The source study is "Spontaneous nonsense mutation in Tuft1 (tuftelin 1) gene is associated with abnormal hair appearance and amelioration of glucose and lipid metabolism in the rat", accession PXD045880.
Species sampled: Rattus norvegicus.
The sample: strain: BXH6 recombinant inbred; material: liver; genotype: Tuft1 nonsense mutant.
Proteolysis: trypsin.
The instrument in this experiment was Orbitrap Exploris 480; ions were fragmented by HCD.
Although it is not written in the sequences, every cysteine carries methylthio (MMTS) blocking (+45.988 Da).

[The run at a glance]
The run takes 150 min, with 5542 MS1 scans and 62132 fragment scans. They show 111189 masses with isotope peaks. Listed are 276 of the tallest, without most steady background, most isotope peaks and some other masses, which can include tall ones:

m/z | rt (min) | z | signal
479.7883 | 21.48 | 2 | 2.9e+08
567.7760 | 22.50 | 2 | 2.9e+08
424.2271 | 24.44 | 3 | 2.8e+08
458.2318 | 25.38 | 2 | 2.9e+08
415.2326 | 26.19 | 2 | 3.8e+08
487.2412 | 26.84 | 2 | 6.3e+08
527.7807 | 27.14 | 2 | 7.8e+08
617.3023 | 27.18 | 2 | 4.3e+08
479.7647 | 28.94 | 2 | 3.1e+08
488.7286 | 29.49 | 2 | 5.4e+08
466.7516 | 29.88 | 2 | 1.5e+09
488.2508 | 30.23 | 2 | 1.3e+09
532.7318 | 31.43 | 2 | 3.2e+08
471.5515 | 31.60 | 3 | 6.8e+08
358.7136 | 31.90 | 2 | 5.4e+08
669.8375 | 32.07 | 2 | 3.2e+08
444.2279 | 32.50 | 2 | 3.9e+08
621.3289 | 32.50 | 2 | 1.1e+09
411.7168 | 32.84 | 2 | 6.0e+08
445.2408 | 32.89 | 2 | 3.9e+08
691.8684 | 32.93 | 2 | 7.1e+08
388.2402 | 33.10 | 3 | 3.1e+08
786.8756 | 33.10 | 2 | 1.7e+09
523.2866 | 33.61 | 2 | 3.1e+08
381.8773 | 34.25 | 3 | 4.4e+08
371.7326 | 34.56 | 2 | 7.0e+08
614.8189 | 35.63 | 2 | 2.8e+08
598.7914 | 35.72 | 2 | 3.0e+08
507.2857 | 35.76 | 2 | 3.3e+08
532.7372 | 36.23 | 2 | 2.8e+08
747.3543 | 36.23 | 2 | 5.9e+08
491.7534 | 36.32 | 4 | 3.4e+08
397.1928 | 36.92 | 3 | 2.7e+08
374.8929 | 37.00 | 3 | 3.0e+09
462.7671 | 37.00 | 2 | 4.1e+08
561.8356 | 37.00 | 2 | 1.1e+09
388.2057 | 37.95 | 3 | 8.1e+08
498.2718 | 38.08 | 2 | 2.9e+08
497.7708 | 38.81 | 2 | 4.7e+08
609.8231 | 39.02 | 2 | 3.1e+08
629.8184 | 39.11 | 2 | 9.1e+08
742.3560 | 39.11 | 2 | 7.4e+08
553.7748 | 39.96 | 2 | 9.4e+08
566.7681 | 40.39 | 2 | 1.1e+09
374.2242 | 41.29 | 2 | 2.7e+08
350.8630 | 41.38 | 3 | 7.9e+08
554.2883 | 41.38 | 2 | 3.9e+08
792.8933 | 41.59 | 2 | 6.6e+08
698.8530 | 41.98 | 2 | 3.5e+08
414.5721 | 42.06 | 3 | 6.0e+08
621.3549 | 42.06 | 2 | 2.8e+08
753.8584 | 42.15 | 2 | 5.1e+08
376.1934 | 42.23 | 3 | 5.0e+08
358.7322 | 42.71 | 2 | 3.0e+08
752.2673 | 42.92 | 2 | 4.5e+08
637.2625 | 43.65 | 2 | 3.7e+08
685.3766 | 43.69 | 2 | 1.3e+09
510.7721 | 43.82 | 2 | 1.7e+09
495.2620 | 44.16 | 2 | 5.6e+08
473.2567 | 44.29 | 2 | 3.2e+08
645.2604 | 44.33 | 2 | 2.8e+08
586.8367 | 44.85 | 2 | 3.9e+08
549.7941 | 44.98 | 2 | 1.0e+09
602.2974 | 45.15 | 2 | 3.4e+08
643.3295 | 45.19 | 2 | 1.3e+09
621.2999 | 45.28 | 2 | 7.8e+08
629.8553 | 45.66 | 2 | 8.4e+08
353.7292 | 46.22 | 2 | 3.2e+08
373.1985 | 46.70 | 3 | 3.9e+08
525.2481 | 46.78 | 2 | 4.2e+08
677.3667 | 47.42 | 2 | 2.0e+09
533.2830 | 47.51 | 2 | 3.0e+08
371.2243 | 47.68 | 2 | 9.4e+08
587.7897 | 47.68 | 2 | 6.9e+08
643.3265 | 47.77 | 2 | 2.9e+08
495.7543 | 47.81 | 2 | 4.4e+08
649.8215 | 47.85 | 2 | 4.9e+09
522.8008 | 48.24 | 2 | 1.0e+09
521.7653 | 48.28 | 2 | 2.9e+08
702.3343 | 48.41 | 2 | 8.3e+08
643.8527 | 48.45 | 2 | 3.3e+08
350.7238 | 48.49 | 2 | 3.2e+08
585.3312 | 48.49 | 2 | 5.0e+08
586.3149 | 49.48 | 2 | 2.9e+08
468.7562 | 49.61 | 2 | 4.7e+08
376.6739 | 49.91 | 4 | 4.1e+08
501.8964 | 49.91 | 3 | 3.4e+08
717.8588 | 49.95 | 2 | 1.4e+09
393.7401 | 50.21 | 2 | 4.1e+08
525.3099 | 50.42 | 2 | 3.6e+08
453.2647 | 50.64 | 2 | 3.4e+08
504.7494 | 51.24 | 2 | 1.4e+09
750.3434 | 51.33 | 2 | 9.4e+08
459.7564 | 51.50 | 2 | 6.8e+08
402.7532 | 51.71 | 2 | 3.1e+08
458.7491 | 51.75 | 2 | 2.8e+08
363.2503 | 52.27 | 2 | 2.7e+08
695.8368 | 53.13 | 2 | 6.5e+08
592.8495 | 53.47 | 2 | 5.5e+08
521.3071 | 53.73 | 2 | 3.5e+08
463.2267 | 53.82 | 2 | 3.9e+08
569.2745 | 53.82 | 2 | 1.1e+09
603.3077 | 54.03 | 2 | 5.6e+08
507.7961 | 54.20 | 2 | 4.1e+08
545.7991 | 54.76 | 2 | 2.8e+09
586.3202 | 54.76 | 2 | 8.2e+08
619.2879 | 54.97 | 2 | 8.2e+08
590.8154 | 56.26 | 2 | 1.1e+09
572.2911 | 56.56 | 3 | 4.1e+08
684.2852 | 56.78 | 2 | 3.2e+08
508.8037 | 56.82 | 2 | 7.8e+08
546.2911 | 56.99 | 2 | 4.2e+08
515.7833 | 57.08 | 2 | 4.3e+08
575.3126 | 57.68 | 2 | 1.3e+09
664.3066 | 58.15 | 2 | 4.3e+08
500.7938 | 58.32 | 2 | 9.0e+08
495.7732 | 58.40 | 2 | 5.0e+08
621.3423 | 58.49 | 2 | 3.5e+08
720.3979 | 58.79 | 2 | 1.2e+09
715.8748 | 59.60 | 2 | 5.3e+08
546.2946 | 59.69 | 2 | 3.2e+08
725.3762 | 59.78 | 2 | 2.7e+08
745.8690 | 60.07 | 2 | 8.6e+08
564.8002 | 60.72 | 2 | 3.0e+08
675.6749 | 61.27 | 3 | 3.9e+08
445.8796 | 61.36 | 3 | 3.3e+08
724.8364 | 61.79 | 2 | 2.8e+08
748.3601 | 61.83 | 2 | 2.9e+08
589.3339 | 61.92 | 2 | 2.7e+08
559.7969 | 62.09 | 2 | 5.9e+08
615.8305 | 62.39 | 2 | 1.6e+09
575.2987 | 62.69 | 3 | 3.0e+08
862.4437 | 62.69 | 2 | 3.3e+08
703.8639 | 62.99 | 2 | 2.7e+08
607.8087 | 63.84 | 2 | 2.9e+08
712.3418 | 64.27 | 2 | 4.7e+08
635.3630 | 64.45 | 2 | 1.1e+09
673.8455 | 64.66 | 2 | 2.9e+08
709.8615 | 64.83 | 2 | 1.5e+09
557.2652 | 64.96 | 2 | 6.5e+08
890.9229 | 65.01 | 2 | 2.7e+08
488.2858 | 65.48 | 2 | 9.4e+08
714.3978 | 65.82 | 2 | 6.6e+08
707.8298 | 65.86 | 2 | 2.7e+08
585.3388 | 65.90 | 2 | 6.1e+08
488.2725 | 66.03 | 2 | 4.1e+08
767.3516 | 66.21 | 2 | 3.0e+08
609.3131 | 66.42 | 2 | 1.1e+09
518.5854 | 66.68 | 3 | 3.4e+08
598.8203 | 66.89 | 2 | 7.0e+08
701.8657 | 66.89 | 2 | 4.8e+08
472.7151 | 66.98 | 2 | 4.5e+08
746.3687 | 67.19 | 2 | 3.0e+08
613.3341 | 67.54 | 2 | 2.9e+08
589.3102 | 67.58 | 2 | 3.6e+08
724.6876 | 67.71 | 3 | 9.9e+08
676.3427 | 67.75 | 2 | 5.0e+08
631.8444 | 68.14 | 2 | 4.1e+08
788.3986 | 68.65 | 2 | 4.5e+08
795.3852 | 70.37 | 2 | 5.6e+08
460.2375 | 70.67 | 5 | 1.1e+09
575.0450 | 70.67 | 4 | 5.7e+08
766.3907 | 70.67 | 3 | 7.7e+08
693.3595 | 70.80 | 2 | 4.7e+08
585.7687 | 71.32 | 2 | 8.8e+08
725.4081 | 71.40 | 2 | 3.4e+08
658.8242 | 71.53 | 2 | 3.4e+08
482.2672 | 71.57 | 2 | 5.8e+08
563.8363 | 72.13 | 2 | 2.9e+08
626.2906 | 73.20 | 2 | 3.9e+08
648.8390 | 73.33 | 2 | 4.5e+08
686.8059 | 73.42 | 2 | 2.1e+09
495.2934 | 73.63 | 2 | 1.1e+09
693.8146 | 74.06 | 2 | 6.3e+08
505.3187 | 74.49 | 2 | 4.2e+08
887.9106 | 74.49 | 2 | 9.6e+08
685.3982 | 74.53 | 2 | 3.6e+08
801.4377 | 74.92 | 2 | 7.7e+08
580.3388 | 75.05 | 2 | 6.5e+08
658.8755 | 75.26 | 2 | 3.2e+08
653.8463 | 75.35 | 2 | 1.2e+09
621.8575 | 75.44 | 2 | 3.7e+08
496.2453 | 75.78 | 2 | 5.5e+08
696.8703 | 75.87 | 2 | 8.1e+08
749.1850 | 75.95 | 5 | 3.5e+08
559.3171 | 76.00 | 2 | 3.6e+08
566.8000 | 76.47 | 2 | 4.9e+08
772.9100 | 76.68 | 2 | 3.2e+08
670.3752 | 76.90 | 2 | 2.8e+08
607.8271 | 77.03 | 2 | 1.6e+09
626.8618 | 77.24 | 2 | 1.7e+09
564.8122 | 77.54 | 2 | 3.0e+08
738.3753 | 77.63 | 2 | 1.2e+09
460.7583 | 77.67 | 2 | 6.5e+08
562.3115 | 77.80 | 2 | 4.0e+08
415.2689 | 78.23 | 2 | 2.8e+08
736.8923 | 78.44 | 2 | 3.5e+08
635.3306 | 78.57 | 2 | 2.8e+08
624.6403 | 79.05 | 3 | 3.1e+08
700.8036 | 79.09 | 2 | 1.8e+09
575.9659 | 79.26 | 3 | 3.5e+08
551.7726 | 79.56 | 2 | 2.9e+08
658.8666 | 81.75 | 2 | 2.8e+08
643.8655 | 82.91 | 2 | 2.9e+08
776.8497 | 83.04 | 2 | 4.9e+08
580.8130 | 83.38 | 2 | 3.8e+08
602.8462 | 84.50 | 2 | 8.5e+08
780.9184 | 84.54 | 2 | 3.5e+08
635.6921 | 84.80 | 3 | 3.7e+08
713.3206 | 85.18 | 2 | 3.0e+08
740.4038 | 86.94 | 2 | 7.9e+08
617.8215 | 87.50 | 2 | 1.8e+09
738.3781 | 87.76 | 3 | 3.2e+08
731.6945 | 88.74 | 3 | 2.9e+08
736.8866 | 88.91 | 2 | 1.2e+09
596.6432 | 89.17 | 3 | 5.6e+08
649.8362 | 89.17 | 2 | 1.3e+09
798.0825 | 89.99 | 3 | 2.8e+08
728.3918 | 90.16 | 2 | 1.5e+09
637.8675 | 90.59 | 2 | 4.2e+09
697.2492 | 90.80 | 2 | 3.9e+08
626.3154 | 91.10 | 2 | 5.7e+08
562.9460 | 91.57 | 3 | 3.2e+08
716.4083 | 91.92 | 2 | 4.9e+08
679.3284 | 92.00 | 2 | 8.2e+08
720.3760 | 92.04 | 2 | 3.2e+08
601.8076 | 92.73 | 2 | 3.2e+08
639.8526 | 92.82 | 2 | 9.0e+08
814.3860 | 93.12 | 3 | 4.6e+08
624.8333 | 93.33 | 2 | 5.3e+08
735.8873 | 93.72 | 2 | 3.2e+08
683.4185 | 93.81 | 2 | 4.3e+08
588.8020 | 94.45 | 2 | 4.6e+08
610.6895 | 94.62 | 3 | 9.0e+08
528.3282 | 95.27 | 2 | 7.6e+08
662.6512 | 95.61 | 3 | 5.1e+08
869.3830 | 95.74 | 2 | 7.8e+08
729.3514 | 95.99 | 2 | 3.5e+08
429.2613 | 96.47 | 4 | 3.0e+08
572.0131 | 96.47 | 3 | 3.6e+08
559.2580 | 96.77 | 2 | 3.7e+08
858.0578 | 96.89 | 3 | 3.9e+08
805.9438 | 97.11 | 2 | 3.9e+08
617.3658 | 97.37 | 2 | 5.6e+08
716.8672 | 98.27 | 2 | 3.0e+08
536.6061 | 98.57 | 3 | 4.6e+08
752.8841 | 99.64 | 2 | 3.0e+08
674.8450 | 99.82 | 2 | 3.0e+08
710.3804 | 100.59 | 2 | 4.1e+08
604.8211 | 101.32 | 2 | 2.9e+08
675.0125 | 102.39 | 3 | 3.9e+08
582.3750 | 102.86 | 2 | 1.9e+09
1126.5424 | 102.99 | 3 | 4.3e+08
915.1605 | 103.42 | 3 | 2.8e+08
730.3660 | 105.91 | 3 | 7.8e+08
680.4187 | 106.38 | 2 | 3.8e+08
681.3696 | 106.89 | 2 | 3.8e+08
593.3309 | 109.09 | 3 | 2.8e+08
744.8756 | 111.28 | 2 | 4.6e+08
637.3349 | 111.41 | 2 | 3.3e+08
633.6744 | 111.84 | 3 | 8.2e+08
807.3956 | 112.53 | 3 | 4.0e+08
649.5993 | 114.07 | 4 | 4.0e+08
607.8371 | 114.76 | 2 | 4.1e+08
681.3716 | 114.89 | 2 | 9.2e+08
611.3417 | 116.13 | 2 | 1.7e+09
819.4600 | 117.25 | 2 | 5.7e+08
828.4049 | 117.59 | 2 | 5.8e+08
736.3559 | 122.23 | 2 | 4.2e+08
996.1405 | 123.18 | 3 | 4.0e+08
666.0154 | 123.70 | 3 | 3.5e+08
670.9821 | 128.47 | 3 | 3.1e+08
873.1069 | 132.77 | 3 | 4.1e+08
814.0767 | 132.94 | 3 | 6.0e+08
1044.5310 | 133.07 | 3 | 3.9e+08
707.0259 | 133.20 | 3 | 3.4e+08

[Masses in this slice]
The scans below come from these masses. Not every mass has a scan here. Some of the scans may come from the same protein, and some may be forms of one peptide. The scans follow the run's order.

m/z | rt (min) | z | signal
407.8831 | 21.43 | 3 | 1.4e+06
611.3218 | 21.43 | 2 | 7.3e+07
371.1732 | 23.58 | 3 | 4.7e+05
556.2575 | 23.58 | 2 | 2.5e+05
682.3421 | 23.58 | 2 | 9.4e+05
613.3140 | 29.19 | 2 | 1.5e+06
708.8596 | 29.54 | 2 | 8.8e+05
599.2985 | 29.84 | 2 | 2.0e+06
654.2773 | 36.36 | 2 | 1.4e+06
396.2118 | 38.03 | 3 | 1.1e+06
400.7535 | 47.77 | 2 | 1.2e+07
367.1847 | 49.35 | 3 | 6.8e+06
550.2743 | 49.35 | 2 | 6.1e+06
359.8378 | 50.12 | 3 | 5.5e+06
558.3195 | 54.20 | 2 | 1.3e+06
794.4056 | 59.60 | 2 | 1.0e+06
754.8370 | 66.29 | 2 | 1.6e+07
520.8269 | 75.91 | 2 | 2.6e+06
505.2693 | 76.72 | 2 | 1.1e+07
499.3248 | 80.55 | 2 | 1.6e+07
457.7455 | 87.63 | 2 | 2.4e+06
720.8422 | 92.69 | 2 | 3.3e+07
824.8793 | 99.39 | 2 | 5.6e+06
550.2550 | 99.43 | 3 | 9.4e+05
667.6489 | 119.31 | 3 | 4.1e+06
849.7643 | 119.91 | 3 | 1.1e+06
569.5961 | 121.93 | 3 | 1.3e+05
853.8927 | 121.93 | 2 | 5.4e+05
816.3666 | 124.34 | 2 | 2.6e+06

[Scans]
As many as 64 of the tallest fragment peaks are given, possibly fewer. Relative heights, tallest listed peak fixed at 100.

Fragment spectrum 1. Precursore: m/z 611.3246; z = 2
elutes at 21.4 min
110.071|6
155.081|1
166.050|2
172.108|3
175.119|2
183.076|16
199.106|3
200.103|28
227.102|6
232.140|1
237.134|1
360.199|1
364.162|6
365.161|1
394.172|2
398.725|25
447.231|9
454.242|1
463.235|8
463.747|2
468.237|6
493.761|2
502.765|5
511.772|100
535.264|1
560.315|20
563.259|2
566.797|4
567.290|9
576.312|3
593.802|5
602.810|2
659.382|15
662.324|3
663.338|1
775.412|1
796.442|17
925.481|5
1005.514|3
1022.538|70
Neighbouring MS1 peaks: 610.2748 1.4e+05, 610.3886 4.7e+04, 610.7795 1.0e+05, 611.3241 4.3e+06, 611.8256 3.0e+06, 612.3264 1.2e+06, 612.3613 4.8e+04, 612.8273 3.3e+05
Top hit: AQPEHVISQGR, probability 0.99
Identified fragments:
511.772: y9^2
1022.538: y9
200.103: b2
398.725: y7^2
560.315: y5
796.442: y7
183.076: b2-17
659.382: y6
567.290: y10-17^2
447.231: y4
110.071: H immonium
364.162: internal PEH
227.102: internal PE
925.481: y8
502.765: y9-18^2
566.797: y10-18^2
576.312: internal PEHVI
662.324: b6
172.108: a2
1005.514: y9-17
199.106: internal PE-28
602.810: precursor-17^2
563.259: b5
175.119: y1
454.242: y8-18^2
535.264: a5
237.134: internal HV
232.140: y2
360.199: y3
775.412: b7

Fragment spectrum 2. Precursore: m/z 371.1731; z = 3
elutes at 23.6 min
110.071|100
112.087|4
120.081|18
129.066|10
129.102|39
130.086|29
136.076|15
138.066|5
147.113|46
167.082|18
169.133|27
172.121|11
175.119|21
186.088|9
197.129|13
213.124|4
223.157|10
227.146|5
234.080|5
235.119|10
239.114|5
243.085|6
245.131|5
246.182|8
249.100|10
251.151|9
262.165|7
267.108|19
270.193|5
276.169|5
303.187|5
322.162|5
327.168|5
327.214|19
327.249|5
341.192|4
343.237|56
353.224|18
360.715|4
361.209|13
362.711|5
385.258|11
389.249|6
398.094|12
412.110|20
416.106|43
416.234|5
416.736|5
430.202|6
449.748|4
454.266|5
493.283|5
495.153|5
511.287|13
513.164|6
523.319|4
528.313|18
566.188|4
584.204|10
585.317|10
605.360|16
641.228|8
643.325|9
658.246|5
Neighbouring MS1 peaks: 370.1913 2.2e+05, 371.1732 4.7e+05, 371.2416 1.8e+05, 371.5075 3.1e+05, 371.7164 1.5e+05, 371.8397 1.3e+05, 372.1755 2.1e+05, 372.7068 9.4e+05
Top hit: EHCPAGQPVK, probability 0.99
Identified fragments:
110.071: H immonium
343.237: y3
147.113: y1
416.106: b3
129.102: y1-18
130.086: y1-17
169.133: internal PV-28
267.108: b2
528.313: y5
197.129: internal PV
511.287: y5-17
398.094: b3-18
172.121: y3^2
249.100: b2-18
129.066: internal AG
584.204: b5
186.088: internal GQ
246.182: y2
641.228: b6
513.164: b4
239.114: a2
454.266: y4-17
495.153: b4-18
566.188: b5-18

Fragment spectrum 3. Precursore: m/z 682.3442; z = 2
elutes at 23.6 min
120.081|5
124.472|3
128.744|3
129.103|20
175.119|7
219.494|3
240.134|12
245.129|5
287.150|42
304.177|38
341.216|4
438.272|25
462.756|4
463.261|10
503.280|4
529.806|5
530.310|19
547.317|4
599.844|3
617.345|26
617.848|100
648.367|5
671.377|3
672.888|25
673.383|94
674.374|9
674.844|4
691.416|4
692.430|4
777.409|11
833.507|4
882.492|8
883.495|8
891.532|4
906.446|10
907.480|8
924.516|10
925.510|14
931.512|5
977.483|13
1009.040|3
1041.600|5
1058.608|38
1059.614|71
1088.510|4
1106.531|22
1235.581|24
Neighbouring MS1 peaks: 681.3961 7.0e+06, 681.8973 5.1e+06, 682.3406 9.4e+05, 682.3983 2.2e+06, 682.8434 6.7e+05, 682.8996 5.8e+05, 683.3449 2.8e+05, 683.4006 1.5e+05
Top hit: KEEAEETSALTR, probability 0.99
Identified fragments:
1235.581: y11
1106.531: y10
977.483: y9
240.134: b2-18
777.409: y7
906.446: y8
175.119: y1
648.367: y6
547.317: y5
1088.510: b10

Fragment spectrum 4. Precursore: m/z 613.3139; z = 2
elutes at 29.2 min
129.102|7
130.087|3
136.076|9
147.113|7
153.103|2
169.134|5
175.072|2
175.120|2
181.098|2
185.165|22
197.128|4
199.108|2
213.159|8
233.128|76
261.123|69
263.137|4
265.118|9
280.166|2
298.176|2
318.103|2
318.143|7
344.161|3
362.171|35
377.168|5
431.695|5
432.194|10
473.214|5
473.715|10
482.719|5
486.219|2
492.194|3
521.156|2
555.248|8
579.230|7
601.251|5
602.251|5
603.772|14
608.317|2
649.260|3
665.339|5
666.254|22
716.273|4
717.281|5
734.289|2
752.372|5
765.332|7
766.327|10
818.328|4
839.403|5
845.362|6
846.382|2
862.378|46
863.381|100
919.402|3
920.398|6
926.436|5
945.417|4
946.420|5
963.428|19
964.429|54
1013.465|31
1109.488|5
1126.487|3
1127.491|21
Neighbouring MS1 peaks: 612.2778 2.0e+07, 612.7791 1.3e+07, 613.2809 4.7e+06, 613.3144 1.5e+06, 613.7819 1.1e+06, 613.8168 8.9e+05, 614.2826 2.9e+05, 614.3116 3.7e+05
Top hit: IVSSSSGGYVGGR, probability 0.90
Identified fragments:
1013.465: y11
185.165: a2
136.076: Y immonium
213.159: b2
665.339: y7
926.436: y10
839.403: y9
752.372: y8
608.317: y6
175.120: y1

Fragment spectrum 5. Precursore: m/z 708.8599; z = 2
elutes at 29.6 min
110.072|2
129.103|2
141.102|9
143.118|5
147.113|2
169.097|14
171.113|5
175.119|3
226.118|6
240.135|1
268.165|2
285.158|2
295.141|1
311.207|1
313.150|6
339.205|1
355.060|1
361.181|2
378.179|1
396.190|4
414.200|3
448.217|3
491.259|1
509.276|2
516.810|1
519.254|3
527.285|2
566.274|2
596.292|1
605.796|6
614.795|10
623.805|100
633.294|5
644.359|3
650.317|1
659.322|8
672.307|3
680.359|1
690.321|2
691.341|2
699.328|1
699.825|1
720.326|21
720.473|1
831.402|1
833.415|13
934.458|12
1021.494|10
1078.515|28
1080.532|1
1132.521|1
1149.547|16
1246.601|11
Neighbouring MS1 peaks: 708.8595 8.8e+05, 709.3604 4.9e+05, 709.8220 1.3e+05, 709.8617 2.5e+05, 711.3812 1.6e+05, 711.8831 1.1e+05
Top hit: VAPAGSTISNASGER, probability 0.99
Identified fragments:
623.805: y13^2
1078.515: y11
720.326: y7
1149.547: y12
169.097: internal AP
833.415: y8
934.458: y9
1246.601: y13
1021.494: y10
614.795: y13-18^2
141.102: internal AP-28
659.322: y14^2
313.150: internal PAGS
226.118: internal PAG
143.118: a2
171.113: b2
633.294: y6
519.254: y5
175.119: y1
414.200: internal PAGST
448.217: y4
268.165: b3
361.181: y3
566.274: y12-18^2
527.285: internal PAGSTI
1132.521: y12-17
650.317: y14-18^2
240.135: internal APA
339.205: b4
311.207: a4

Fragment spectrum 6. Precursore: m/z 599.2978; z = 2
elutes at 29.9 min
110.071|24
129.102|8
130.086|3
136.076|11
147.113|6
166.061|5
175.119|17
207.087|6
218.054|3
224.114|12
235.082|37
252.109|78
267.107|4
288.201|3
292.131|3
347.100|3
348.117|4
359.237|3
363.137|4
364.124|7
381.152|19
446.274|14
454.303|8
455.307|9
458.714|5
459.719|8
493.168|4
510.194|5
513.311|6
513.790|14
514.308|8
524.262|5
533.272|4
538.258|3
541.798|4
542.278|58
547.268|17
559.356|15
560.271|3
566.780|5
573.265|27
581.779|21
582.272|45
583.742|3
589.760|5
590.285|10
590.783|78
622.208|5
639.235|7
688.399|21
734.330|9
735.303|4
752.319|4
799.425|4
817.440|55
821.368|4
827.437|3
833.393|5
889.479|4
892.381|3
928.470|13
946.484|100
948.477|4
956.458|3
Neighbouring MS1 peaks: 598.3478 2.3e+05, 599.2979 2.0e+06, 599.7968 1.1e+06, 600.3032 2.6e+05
Top hit: NHEEEISALR, probability 0.99
Identified fragments:
946.484: y8
252.109: b2
590.783: precursor-17^2
542.278: y9^2
817.440: y7
235.082: b2-17
110.071: H immonium
688.399: y6
381.152: b3
175.119: y1
559.356: y5
446.274: y4
928.470: y8-18
224.114: a2
590.285: precursor-18^2
364.124: b3-17
639.235: b5
622.208: b5-17
510.194: b4
267.107: internal HE
533.272: y9-18^2
752.319: b6
493.168: b4-17
363.137: b3-18
799.425: y7-18
892.381: b8-18
359.237: y3
288.201: y2

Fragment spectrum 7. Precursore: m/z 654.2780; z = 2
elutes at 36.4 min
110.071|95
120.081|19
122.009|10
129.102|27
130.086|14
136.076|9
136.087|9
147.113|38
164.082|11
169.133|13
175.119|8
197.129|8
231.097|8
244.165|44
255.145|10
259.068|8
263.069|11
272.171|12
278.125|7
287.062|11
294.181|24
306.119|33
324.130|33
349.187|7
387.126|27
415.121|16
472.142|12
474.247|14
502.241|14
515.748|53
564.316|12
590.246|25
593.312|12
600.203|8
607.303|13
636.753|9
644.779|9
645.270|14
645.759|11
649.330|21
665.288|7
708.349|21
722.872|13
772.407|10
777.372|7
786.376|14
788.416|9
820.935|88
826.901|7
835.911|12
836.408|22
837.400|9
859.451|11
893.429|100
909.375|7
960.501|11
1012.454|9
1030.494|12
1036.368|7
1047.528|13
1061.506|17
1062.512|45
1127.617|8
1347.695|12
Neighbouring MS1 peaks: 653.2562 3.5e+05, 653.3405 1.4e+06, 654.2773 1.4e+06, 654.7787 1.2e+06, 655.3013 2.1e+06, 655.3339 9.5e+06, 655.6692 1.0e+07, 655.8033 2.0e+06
Top hit: GACHGQTGMFPR, probability 0.99
Identified fragments:
893.429: y8
110.071: H immonium
515.748: y9^2
387.126: a4
590.246: y10^2
836.408: y7
708.349: y6
120.081: F immonium
415.121: b4
645.270: precursor-18^2
607.303: y5
472.142: b5
272.171: y2
1030.494: y9
645.759: precursor-17^2
255.145: y2-17
175.119: y1
600.203: b6
1036.368: b10

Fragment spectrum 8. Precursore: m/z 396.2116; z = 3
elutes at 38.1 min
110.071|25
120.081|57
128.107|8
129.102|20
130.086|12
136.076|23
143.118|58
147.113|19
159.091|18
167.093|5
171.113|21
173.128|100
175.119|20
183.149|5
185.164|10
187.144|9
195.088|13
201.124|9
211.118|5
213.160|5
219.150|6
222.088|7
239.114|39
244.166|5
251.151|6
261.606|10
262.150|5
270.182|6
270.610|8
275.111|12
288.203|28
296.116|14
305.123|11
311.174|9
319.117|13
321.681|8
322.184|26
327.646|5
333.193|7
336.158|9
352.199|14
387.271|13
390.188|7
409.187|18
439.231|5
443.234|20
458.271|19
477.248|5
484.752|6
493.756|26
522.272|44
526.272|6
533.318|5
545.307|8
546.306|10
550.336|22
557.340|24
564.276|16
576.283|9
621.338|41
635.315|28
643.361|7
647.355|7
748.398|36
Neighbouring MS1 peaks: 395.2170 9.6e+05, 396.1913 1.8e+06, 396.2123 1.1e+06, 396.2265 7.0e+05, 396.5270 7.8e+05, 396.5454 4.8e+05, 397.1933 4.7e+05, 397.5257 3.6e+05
Top hit: SITHLASGSWK, probability 0.99
Identified fragments:
173.128: a2
748.398: y7
635.315: y6
493.756: y9^2
110.071: H immonium
129.102: y1-18
443.234: y8^2
147.113: y1
159.091: W immonium
564.276: y5
352.199: internal ITH
130.086: y1-17
201.124: b2
333.193: y2
484.752: y9-18^2
439.231: b4
477.248: y4

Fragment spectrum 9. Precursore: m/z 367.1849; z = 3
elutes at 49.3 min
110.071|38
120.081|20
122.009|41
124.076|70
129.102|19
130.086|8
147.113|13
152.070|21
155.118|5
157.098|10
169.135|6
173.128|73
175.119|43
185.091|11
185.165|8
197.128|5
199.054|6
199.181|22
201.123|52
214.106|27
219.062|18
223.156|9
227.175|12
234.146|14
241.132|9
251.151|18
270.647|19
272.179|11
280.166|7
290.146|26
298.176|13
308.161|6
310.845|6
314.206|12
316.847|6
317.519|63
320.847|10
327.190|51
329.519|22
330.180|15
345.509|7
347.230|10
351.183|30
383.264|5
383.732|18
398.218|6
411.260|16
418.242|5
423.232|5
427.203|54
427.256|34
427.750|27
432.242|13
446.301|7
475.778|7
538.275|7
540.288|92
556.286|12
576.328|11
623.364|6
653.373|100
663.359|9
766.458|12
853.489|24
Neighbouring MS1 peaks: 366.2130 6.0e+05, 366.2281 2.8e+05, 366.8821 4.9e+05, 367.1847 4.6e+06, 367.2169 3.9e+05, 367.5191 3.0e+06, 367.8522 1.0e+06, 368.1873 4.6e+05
Top hit: CPSIILHDR, probability 0.99
Identified fragments:
653.373: y5
540.288: y4
173.128: internal SI-28
317.519: y8^3
427.203: y3
201.123: internal SI
327.190: y5^2
175.119: y1
122.009: a1
110.071: H immonium
214.106: y3^2
290.146: y2
853.489: y7
199.181: internal II-28
270.647: y4^2
383.732: y6^2
251.151: internal LH
219.062: a2
411.260: internal PSII
298.176: internal PSI
227.175: internal II
314.206: internal SII
766.458: y6
185.091: internal PS
157.098: internal PS-28
223.156: internal LH-28
280.166: internal PSI-18
475.778: y8^2
418.242: y7-18^2

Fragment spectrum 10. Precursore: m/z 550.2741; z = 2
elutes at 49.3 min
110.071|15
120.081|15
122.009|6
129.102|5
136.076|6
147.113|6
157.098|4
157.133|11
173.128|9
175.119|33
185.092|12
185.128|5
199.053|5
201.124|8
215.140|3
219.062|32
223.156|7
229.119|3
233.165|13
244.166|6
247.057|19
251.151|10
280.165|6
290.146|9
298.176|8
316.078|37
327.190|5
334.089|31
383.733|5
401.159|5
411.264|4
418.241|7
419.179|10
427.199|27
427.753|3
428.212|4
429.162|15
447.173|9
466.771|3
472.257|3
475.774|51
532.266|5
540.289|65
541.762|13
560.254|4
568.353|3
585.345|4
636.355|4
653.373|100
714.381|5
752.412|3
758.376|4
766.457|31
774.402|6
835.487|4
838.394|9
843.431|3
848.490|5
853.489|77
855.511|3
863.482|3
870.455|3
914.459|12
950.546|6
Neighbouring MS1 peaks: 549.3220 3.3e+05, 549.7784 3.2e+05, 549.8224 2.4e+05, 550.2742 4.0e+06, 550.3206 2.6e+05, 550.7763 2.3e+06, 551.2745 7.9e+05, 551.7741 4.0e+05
The same neutral mass as scan 9, in a different charge state and at about the same time. Shared peaks include scan 9's y2, y4, y5, y5^2, y6, y6^2, y7 and y8^2.
Top hit: CPSIILHDR, probability 0.99
Identified fragments:
653.373: y5
853.489: y7
540.289: y4
475.774: y8^2
316.078: b3-18
175.119: y1
219.062: a2
766.457: y6
334.089: b3
247.057: b2
429.162: b4-18
110.071: H immonium
541.762: precursor-17^2
185.092: internal PS
251.151: internal LH
419.179: a4
173.128: internal SI-28
290.146: y2
447.173: b4
201.124: internal SI
298.176: internal PSI
418.241: y7-18^2
223.156: internal LH-28
280.165: internal PSI-18
950.546: y8
122.009: a1
327.190: y5^2
532.266: a5
383.733: y6^2
560.254: b5
157.098: internal PS-28
466.771: y8-18^2

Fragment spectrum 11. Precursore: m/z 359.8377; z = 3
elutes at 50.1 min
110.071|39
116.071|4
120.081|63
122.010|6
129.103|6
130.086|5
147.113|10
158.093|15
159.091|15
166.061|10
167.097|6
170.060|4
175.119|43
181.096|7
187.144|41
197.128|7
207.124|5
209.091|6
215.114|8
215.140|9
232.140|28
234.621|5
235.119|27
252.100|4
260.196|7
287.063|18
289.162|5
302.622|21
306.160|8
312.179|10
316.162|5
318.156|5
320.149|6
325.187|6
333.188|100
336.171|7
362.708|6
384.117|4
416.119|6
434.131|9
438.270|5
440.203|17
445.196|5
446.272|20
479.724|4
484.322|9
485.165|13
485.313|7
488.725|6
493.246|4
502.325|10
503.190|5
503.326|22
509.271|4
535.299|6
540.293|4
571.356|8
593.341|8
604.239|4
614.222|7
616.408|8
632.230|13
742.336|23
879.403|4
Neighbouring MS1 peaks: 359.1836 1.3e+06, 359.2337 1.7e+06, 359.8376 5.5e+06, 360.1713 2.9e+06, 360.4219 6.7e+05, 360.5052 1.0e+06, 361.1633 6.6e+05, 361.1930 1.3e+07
Top hit: TPHCFLTGR, probability 0.99
Identified fragments:
333.188: y3
120.081: F immonium
175.119: y1
187.144: internal LT-28
110.071: H immonium
232.140: y2
235.119: internal PH
742.336: y6
446.272: y4
287.063: internal HC
440.203: y7^2
158.093: y1-17
632.230: b5
485.165: b4
215.140: internal LT
434.131: internal HCF
215.114: y2-17
593.341: y5
197.128: internal LT-18
336.171: b3
614.222: b5-18
181.096: b2-18
167.097: y3^2
488.725: y8^2
318.156: b3-18
207.124: internal PH-28
316.162: y3-17
384.117: internal PHC
479.724: y8-18^2
604.239: a5
879.403: y7

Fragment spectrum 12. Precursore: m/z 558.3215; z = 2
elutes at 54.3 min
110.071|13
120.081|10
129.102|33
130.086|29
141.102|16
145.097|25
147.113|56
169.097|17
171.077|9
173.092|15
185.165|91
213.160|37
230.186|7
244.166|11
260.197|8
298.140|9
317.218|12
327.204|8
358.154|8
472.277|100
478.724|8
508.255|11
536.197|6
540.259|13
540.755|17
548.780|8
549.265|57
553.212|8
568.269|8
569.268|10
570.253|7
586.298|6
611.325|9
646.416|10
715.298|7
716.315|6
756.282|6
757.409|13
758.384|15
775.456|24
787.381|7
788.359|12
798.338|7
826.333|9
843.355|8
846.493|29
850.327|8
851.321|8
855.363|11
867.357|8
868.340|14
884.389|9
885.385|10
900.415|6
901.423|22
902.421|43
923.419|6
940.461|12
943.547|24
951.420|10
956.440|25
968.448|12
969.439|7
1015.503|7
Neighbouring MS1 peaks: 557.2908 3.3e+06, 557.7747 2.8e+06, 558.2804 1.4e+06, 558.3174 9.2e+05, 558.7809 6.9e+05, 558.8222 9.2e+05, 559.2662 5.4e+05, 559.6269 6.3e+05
Top hit: TAPAEVSSIIK, probability 0.99
Identified fragments:
472.277: y9^2
147.113: y1
129.102: y1-18
846.493: y8
130.086: y1-17
145.097: a2
775.456: y7
943.547: y9
173.092: b2
646.416: y6
298.140: internal PAE
260.197: y2

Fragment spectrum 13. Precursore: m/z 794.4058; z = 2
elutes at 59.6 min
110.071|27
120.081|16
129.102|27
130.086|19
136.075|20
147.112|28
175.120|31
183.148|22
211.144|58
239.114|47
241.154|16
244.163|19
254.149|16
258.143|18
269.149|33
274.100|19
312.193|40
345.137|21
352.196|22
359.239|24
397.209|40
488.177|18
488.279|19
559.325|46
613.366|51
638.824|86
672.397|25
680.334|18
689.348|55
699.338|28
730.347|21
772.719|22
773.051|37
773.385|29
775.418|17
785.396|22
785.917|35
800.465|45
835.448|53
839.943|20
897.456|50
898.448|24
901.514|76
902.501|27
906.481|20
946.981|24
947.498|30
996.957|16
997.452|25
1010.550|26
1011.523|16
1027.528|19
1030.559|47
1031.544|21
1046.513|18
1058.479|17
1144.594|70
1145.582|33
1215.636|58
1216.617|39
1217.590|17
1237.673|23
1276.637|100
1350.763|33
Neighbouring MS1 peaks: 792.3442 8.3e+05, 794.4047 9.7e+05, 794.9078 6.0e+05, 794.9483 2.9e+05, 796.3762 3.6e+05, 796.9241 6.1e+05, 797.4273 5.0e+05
Top hit: VSGEANETQIAEALR, probability 0.99
Identified fragments:
901.514: y8
1144.594: y10
1215.636: y11
1030.559: y9
559.325: y5
800.465: y7
175.120: y1
672.397: y6
359.239: y3
785.396: precursor-18^2
488.279: y4

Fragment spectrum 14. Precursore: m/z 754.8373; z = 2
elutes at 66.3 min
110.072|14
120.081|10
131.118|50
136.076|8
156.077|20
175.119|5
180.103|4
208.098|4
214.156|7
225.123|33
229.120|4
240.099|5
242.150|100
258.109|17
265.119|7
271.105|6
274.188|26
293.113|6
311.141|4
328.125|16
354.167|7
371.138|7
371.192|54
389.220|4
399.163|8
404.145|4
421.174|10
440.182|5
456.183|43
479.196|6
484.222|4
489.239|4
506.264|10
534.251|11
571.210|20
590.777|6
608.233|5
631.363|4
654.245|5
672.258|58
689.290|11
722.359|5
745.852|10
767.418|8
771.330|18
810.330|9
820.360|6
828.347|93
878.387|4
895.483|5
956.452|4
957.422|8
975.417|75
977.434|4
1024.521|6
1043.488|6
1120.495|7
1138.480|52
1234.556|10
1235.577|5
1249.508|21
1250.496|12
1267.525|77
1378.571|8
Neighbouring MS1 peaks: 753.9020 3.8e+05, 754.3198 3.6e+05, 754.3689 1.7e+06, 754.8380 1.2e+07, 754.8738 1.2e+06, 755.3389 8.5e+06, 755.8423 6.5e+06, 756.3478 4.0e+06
Top hit: LQEYFGVTDGAGDH, probability 0.99
Identified fragments:
242.150: b2
828.347: y9
1267.525: y12
975.417: y10
672.258: y7
371.192: b3
1138.480: y11
456.183: y5
225.123: b2-17
1249.508: y12-18
571.210: y6
156.077: y1
771.330: y8
258.109: internal QE
328.125: y3
110.072: H immonium
689.290: y13-18^2
534.251: b4
421.174: internal QEY
506.264: a4
120.081: F immonium
810.330: y9-18
136.076: Y immonium
399.163: y4
265.119: internal EY-28
354.167: b3-17
214.156: a2
293.113: internal EY
271.105: y2
240.099: internal QE-18
654.245: y7-18
440.182: internal EYF
311.141: internal YF

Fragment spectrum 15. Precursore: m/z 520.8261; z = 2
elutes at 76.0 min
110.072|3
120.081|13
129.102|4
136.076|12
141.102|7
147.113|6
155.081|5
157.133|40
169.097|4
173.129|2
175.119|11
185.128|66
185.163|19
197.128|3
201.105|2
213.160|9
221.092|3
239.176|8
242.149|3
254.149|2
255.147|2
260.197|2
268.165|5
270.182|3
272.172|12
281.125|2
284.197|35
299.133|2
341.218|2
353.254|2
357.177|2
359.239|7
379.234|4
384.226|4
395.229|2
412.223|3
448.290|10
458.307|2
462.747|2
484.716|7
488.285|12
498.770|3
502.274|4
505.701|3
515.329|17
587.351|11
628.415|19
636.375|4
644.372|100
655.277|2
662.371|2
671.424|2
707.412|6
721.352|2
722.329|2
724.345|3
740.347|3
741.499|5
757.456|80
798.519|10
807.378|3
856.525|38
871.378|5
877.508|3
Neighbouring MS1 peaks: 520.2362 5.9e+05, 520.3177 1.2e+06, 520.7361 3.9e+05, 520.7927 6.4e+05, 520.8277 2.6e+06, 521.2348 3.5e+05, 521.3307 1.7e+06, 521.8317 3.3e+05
Top hit: ALVLGVEAIR, probability 0.99
Identified fragments:
644.372: y6
757.456: y7
185.128: b2
157.133: a2
856.525: y8
284.197: b3
185.163: internal LV-28
488.285: y4
175.119: y1
587.351: y5
213.160: internal LV
359.239: y3
379.234: y7^2
270.182: internal VLG
357.177: internal GVEA
Probable second peptide in the scan: SGPGLIGLGIR (2+, m/z 520.32): b4 299.133, y4 458.307, y5 515.329, y6 628.415, y7 741.499, y8 798.519

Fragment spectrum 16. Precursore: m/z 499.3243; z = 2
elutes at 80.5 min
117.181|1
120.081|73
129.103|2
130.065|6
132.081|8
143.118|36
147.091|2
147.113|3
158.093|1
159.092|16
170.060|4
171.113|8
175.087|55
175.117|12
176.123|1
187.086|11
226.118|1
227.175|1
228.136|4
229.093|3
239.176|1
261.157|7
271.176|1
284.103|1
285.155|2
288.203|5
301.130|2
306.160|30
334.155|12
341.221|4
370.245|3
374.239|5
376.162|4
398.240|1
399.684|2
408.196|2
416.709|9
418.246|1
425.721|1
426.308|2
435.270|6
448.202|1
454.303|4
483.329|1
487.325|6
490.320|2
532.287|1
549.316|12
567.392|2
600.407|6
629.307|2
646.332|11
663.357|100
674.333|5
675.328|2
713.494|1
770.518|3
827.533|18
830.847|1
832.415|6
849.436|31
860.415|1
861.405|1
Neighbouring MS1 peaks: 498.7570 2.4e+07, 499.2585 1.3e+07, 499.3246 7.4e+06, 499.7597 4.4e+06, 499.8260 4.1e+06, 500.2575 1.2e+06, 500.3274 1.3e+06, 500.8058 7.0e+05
Top hit: GLGGLILINK, probability 0.99
Identified fragments:
143.118: a2
827.533: y8
171.113: b2
261.157: y2
600.407: y5
487.325: y4
374.239: y3
228.136: b3
370.245: a5
770.518: y7
147.113: y1
129.103: y1-18
285.155: b4
490.320: precursor-18^2
713.494: y6
398.240: b5

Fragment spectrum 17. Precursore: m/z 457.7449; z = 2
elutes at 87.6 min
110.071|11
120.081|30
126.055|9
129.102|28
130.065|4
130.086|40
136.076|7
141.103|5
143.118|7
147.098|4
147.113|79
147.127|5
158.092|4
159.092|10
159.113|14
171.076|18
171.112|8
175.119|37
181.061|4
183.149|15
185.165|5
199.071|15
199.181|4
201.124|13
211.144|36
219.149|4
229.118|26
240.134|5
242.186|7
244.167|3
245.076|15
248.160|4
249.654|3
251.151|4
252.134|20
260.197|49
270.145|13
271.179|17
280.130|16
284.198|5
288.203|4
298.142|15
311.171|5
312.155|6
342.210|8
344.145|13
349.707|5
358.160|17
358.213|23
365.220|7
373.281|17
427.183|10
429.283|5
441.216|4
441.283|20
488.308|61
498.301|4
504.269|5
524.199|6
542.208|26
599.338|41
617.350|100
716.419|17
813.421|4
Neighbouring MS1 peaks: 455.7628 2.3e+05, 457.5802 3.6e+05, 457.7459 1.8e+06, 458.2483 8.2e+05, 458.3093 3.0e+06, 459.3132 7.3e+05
Top hit: [-17.0265]-QSVEDILK, probability 0.99
Identified fragments:
617.350: y5
147.113: y1
488.308: y4
260.197: y2
599.338: y5-18
130.086: y1-17
129.102: y1-18
542.208: b5
229.118: internal VE
171.076: a2
716.419: y6
373.281: y3
358.160: internal EDI
280.130: b3-18
199.071: b2
245.076: internal ED
298.142: b3
270.145: a3
201.124: internal VE-28
344.145: internal VED
427.183: b4
242.186: y2-18
524.199: b5-18
349.707: y6-18^2
181.061: b2-18

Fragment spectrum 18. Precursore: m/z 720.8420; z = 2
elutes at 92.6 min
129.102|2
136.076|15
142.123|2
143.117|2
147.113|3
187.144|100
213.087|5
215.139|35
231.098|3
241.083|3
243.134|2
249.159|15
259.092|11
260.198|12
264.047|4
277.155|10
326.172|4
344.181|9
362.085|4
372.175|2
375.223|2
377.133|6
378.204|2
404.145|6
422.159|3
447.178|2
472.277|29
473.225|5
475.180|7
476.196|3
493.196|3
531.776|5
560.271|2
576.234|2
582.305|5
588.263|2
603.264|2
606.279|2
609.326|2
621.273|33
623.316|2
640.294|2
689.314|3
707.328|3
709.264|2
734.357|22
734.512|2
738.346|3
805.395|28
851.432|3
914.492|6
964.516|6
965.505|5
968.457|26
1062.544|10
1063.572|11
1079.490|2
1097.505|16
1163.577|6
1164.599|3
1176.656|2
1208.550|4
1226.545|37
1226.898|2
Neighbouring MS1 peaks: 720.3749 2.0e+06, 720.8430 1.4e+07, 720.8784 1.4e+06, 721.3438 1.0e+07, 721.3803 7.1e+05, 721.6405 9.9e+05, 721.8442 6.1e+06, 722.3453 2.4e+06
Top hit: TIEEYAICPDLK, probability 0.99
Identified fragments:
187.144: a2
1226.545: y10
215.139: b2
621.273: y5
472.277: y4
805.395: y7
968.457: y8
734.357: y6
1097.505: y9
136.076: Y immonium
260.198: y2
259.092: internal EE
344.181: b3
404.145: internal EEY-18
473.225: b4
213.087: internal PD
326.172: b3-18
362.085: internal CPD
493.196: internal EEYA
231.098: internal EE-28
147.113: y1
422.159: internal EEY
689.314: b6-18
707.328: b6
241.083: internal EE-18
129.102: y1-18
1079.490: y9-18
243.134: internal IE
375.223: y3
372.175: internal IEE
603.264: y5-18

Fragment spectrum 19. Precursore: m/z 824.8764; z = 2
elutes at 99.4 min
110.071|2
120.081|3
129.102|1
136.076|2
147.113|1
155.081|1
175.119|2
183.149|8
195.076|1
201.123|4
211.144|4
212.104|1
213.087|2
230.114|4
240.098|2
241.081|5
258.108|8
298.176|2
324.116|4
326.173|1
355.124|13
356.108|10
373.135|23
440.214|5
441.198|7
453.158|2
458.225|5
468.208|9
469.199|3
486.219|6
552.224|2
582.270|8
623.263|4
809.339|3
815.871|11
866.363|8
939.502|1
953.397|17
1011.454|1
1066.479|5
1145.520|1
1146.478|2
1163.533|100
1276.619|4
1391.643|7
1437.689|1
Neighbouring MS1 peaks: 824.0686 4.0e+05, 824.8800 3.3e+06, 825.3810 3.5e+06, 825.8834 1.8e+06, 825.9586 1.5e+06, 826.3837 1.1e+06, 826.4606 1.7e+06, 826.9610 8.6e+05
Top hit: QEDIPISGWAVECR, probability 0.99
Identified fragments:
1163.533: y10
373.135: b3
953.397: y8
355.124: b3-18
815.871: precursor-18^2
356.108: b3-17
468.208: b4-18
582.270: y10^2
183.149: internal IP-28
258.108: b2
866.363: y7
1391.643: y12
486.219: b4
458.225: a4
241.081: b2-17
1066.479: y9
623.263: y5
211.144: internal IP
201.123: internal IS
1276.619: y11
324.116: y2
230.114: a2
809.339: y6
453.158: y3
240.098: b2-18
175.119: y1
552.224: y4
298.176: internal PIS
326.173: internal DIP
1145.520: y10-18

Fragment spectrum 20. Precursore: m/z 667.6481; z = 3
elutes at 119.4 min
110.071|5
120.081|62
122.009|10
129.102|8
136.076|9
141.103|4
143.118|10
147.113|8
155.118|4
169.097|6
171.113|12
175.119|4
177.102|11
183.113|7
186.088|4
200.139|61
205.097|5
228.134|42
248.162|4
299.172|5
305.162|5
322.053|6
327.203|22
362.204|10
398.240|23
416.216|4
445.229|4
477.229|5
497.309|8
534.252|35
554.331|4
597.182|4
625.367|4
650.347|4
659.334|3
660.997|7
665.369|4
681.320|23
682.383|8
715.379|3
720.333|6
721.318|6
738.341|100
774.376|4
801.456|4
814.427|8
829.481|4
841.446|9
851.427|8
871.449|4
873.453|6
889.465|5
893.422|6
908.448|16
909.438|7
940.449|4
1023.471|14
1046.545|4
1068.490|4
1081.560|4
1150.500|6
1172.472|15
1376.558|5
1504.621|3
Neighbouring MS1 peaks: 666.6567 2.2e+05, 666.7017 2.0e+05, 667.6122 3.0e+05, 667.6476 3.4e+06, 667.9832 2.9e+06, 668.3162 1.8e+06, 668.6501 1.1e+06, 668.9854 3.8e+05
Top hit: NIVAVGAGFCDGLGFGDNTK, probability 0.99
Identified fragments:
738.341: y7
120.081: F immonium
200.139: a2
228.134: b2
534.252: y5
398.240: b4
681.320: y6
327.203: b3
908.448: y9
1172.472: y11
1023.471: y10
171.113: internal VA
177.102: internal GF-28
143.118: internal VA-28
362.204: y3
129.102: y1-18
497.309: b5
851.427: y8
147.113: y1
682.383: b8
721.318: y7-17
322.053: internal CDG
1150.500: b12
720.333: y7-18
1376.558: y13
299.172: internal AVGA
477.229: y4
205.097: internal GF
248.162: y2
625.367: b7
186.088: internal GAG
554.331: b6
1504.621: y15

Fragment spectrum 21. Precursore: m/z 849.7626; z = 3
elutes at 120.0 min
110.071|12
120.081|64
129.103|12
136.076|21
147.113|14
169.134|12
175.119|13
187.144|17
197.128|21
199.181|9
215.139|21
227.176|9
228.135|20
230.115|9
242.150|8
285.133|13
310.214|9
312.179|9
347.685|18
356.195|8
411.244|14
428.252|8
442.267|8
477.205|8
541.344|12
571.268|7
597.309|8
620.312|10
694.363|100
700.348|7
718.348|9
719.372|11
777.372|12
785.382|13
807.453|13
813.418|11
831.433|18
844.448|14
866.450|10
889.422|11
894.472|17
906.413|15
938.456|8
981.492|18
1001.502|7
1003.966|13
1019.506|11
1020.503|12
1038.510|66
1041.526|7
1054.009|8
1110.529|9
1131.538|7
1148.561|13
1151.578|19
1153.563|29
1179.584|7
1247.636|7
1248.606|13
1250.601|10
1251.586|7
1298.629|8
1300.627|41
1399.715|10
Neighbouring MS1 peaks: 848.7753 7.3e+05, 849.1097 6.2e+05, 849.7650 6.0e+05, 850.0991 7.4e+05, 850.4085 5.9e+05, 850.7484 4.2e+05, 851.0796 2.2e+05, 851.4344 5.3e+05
Top hit: LTLNVMVDDFVFDGSSLPADVHR, probability 0.99
Identified fragments:
694.363: y6
120.081: F immonium
1300.627: y12
1153.563: y11
215.139: b2
197.128: b2-18
228.135: internal LN
347.685: y6^2
981.492: y9
894.472: y8
187.144: a2
411.244: y3
1148.561: b10
807.453: y7
1003.966: y18^2
175.119: y1
1020.503: y10-18
110.071: H immonium
541.344: b5
1399.715: y13
312.179: y2
1110.529: y20^2
310.214: b3-18
597.309: y5
442.267: b4
428.252: internal TLNV
938.456: y17^2
1131.538: b10-17
1001.502: b9
700.348: y13^2
1247.636: b11

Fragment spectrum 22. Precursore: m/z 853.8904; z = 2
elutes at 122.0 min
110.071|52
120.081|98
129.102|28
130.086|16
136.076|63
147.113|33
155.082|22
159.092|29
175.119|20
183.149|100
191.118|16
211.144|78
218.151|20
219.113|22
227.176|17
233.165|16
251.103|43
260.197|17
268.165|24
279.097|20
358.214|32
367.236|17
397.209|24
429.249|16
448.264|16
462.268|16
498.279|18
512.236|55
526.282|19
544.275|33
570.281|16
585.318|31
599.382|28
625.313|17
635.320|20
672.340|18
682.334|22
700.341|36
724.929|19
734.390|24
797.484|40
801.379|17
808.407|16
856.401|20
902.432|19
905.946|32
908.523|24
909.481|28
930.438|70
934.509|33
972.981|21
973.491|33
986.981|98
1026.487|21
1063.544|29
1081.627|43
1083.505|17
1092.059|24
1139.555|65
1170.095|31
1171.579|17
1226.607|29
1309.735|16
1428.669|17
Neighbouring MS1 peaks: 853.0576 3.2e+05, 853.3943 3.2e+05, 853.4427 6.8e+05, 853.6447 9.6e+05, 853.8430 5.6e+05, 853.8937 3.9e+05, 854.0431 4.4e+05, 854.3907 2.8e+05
Top hit: DYSDYESLVEMISR, probability 0.99
Identified fragments:
136.076: Y immonium
251.103: a2
934.509: y8
358.214: y3-17
1226.607: y10
1063.544: y9
734.390: y6
279.097: b2
175.119: y1
635.320: y5
1428.669: y12

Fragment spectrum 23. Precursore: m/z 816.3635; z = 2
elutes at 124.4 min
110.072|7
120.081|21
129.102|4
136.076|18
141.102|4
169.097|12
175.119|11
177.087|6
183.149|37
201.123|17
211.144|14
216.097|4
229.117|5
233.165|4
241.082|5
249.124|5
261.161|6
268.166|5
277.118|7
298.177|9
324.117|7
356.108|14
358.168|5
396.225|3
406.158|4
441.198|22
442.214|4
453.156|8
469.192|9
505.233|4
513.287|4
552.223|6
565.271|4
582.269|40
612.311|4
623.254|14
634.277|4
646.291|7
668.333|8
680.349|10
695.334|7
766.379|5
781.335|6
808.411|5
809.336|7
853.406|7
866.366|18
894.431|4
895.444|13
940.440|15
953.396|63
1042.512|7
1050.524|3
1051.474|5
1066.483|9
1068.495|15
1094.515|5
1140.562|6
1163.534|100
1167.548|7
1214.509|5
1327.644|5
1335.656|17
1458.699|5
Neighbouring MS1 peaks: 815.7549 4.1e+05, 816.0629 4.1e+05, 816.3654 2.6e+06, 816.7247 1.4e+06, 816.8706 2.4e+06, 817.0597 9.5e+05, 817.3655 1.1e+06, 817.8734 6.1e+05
Compared with scan 19, the neutral mass is about 17.03 Da lighter. The peaks in common include scan 19's y3, y4, y6, y7, y8, y9, y10 and y10^2. Shifted by that mass: scan 19's b2 to 241.082, b3 to 356.108, b4 to 469.192.
Top hit: [-17.0265]-QEDIPISGWAVECR, probability 0.99
Identified fragments:
1163.534: y10
953.396: y8
582.269: y10^2
183.149: internal IP-28
441.198: a4
866.366: y7
201.123: internal IS
356.108: b3
211.144: internal IP
175.119: y1
1066.483: y9
469.192: b4
298.177: internal PIS
453.156: y3
324.117: y2
809.336: y6
552.223: y4
241.082: b2
229.117: internal DI
612.311: internal PISGWA

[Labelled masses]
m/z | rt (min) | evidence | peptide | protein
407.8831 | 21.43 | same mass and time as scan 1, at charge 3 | AQPEHVISQGR | Mpst
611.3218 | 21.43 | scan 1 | AQPEHVISQGR | Mpst
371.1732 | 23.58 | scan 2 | EHCPAGQPVK | Prpf8
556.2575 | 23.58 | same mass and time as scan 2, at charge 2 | EHCPAGQPVK | Prpf8
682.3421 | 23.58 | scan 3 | KEEAEETSALTR | Fbxo4
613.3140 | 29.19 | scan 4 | IVSSSSGGYVGGR | Krt19 (or a close relative)
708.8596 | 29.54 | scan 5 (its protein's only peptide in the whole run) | VAPAGSTISNASGER | Mib1 (rests on one peptide)
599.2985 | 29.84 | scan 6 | NHEEEISALR | Krt19 (or a close relative)
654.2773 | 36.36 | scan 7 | GACHGQTGMFPR | Grb2
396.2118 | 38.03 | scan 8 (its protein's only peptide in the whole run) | SITHLASGSWK | Agmo (rests on one peptide)
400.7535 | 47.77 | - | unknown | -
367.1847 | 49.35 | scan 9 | CPSIILHDR | Pcyox1
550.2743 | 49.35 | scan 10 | CPSIILHDR | Pcyox1
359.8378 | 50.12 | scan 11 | TPHCFLTGR | Asrgl1
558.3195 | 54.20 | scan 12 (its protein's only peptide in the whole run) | TAPAEVSSIIK | Arfgap3 (rests on one peptide)
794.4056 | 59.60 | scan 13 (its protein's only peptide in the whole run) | VSGEANETQIAEALR | Zyg11b (rests on one peptide)
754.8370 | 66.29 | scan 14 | LQEYFGVTDGAGDH | Itpa
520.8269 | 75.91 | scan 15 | ALVLGVEAIR | Ido2
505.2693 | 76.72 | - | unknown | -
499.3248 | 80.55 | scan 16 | GLGGLILINK | Asrgl1
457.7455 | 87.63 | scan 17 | [-17.0265]-QSVEDILK | a variant or close relative of Pgm1
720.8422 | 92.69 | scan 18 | TIEEYAICPDLK | Pgm1
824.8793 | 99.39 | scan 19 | QEDIPISGWAVECR | Pcca
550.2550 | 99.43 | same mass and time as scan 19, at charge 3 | QEDIPISGWAVECR | Pcca
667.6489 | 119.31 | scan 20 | NIVAVGAGFCDGLGFGDNTK | Gpd1
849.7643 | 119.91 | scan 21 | LTLNVMVDDFVFDGSSLPADVHR | Clptm1l
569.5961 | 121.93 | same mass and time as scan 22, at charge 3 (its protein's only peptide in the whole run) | DYSDYESLVEMISR | Mtrf1l (rests on one peptide)
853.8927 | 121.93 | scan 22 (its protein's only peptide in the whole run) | DYSDYESLVEMISR | Mtrf1l (rests on one peptide)
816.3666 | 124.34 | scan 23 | [-17.0265]-QEDIPISGWAVECR | Pcca

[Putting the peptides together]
- Scans 4 and 6: 2 peptides of Keratin, type I cytoskeletal 19 (Krt19, Q63279). These scans cover residues 52-64 and 220-229 of its 403 residues.
- Scans 11 and 16: 2 peptides of Isoaspartyl peptidase/L-asparaginase (Asrgl1, Q8VI04). These scans cover residues 135-143 and 284-293 of its 333 residues.
- Scans 17 and 18: 2 peptides of Phosphoglucomutase-1 (Pgm1, P38652) or of its close relatives.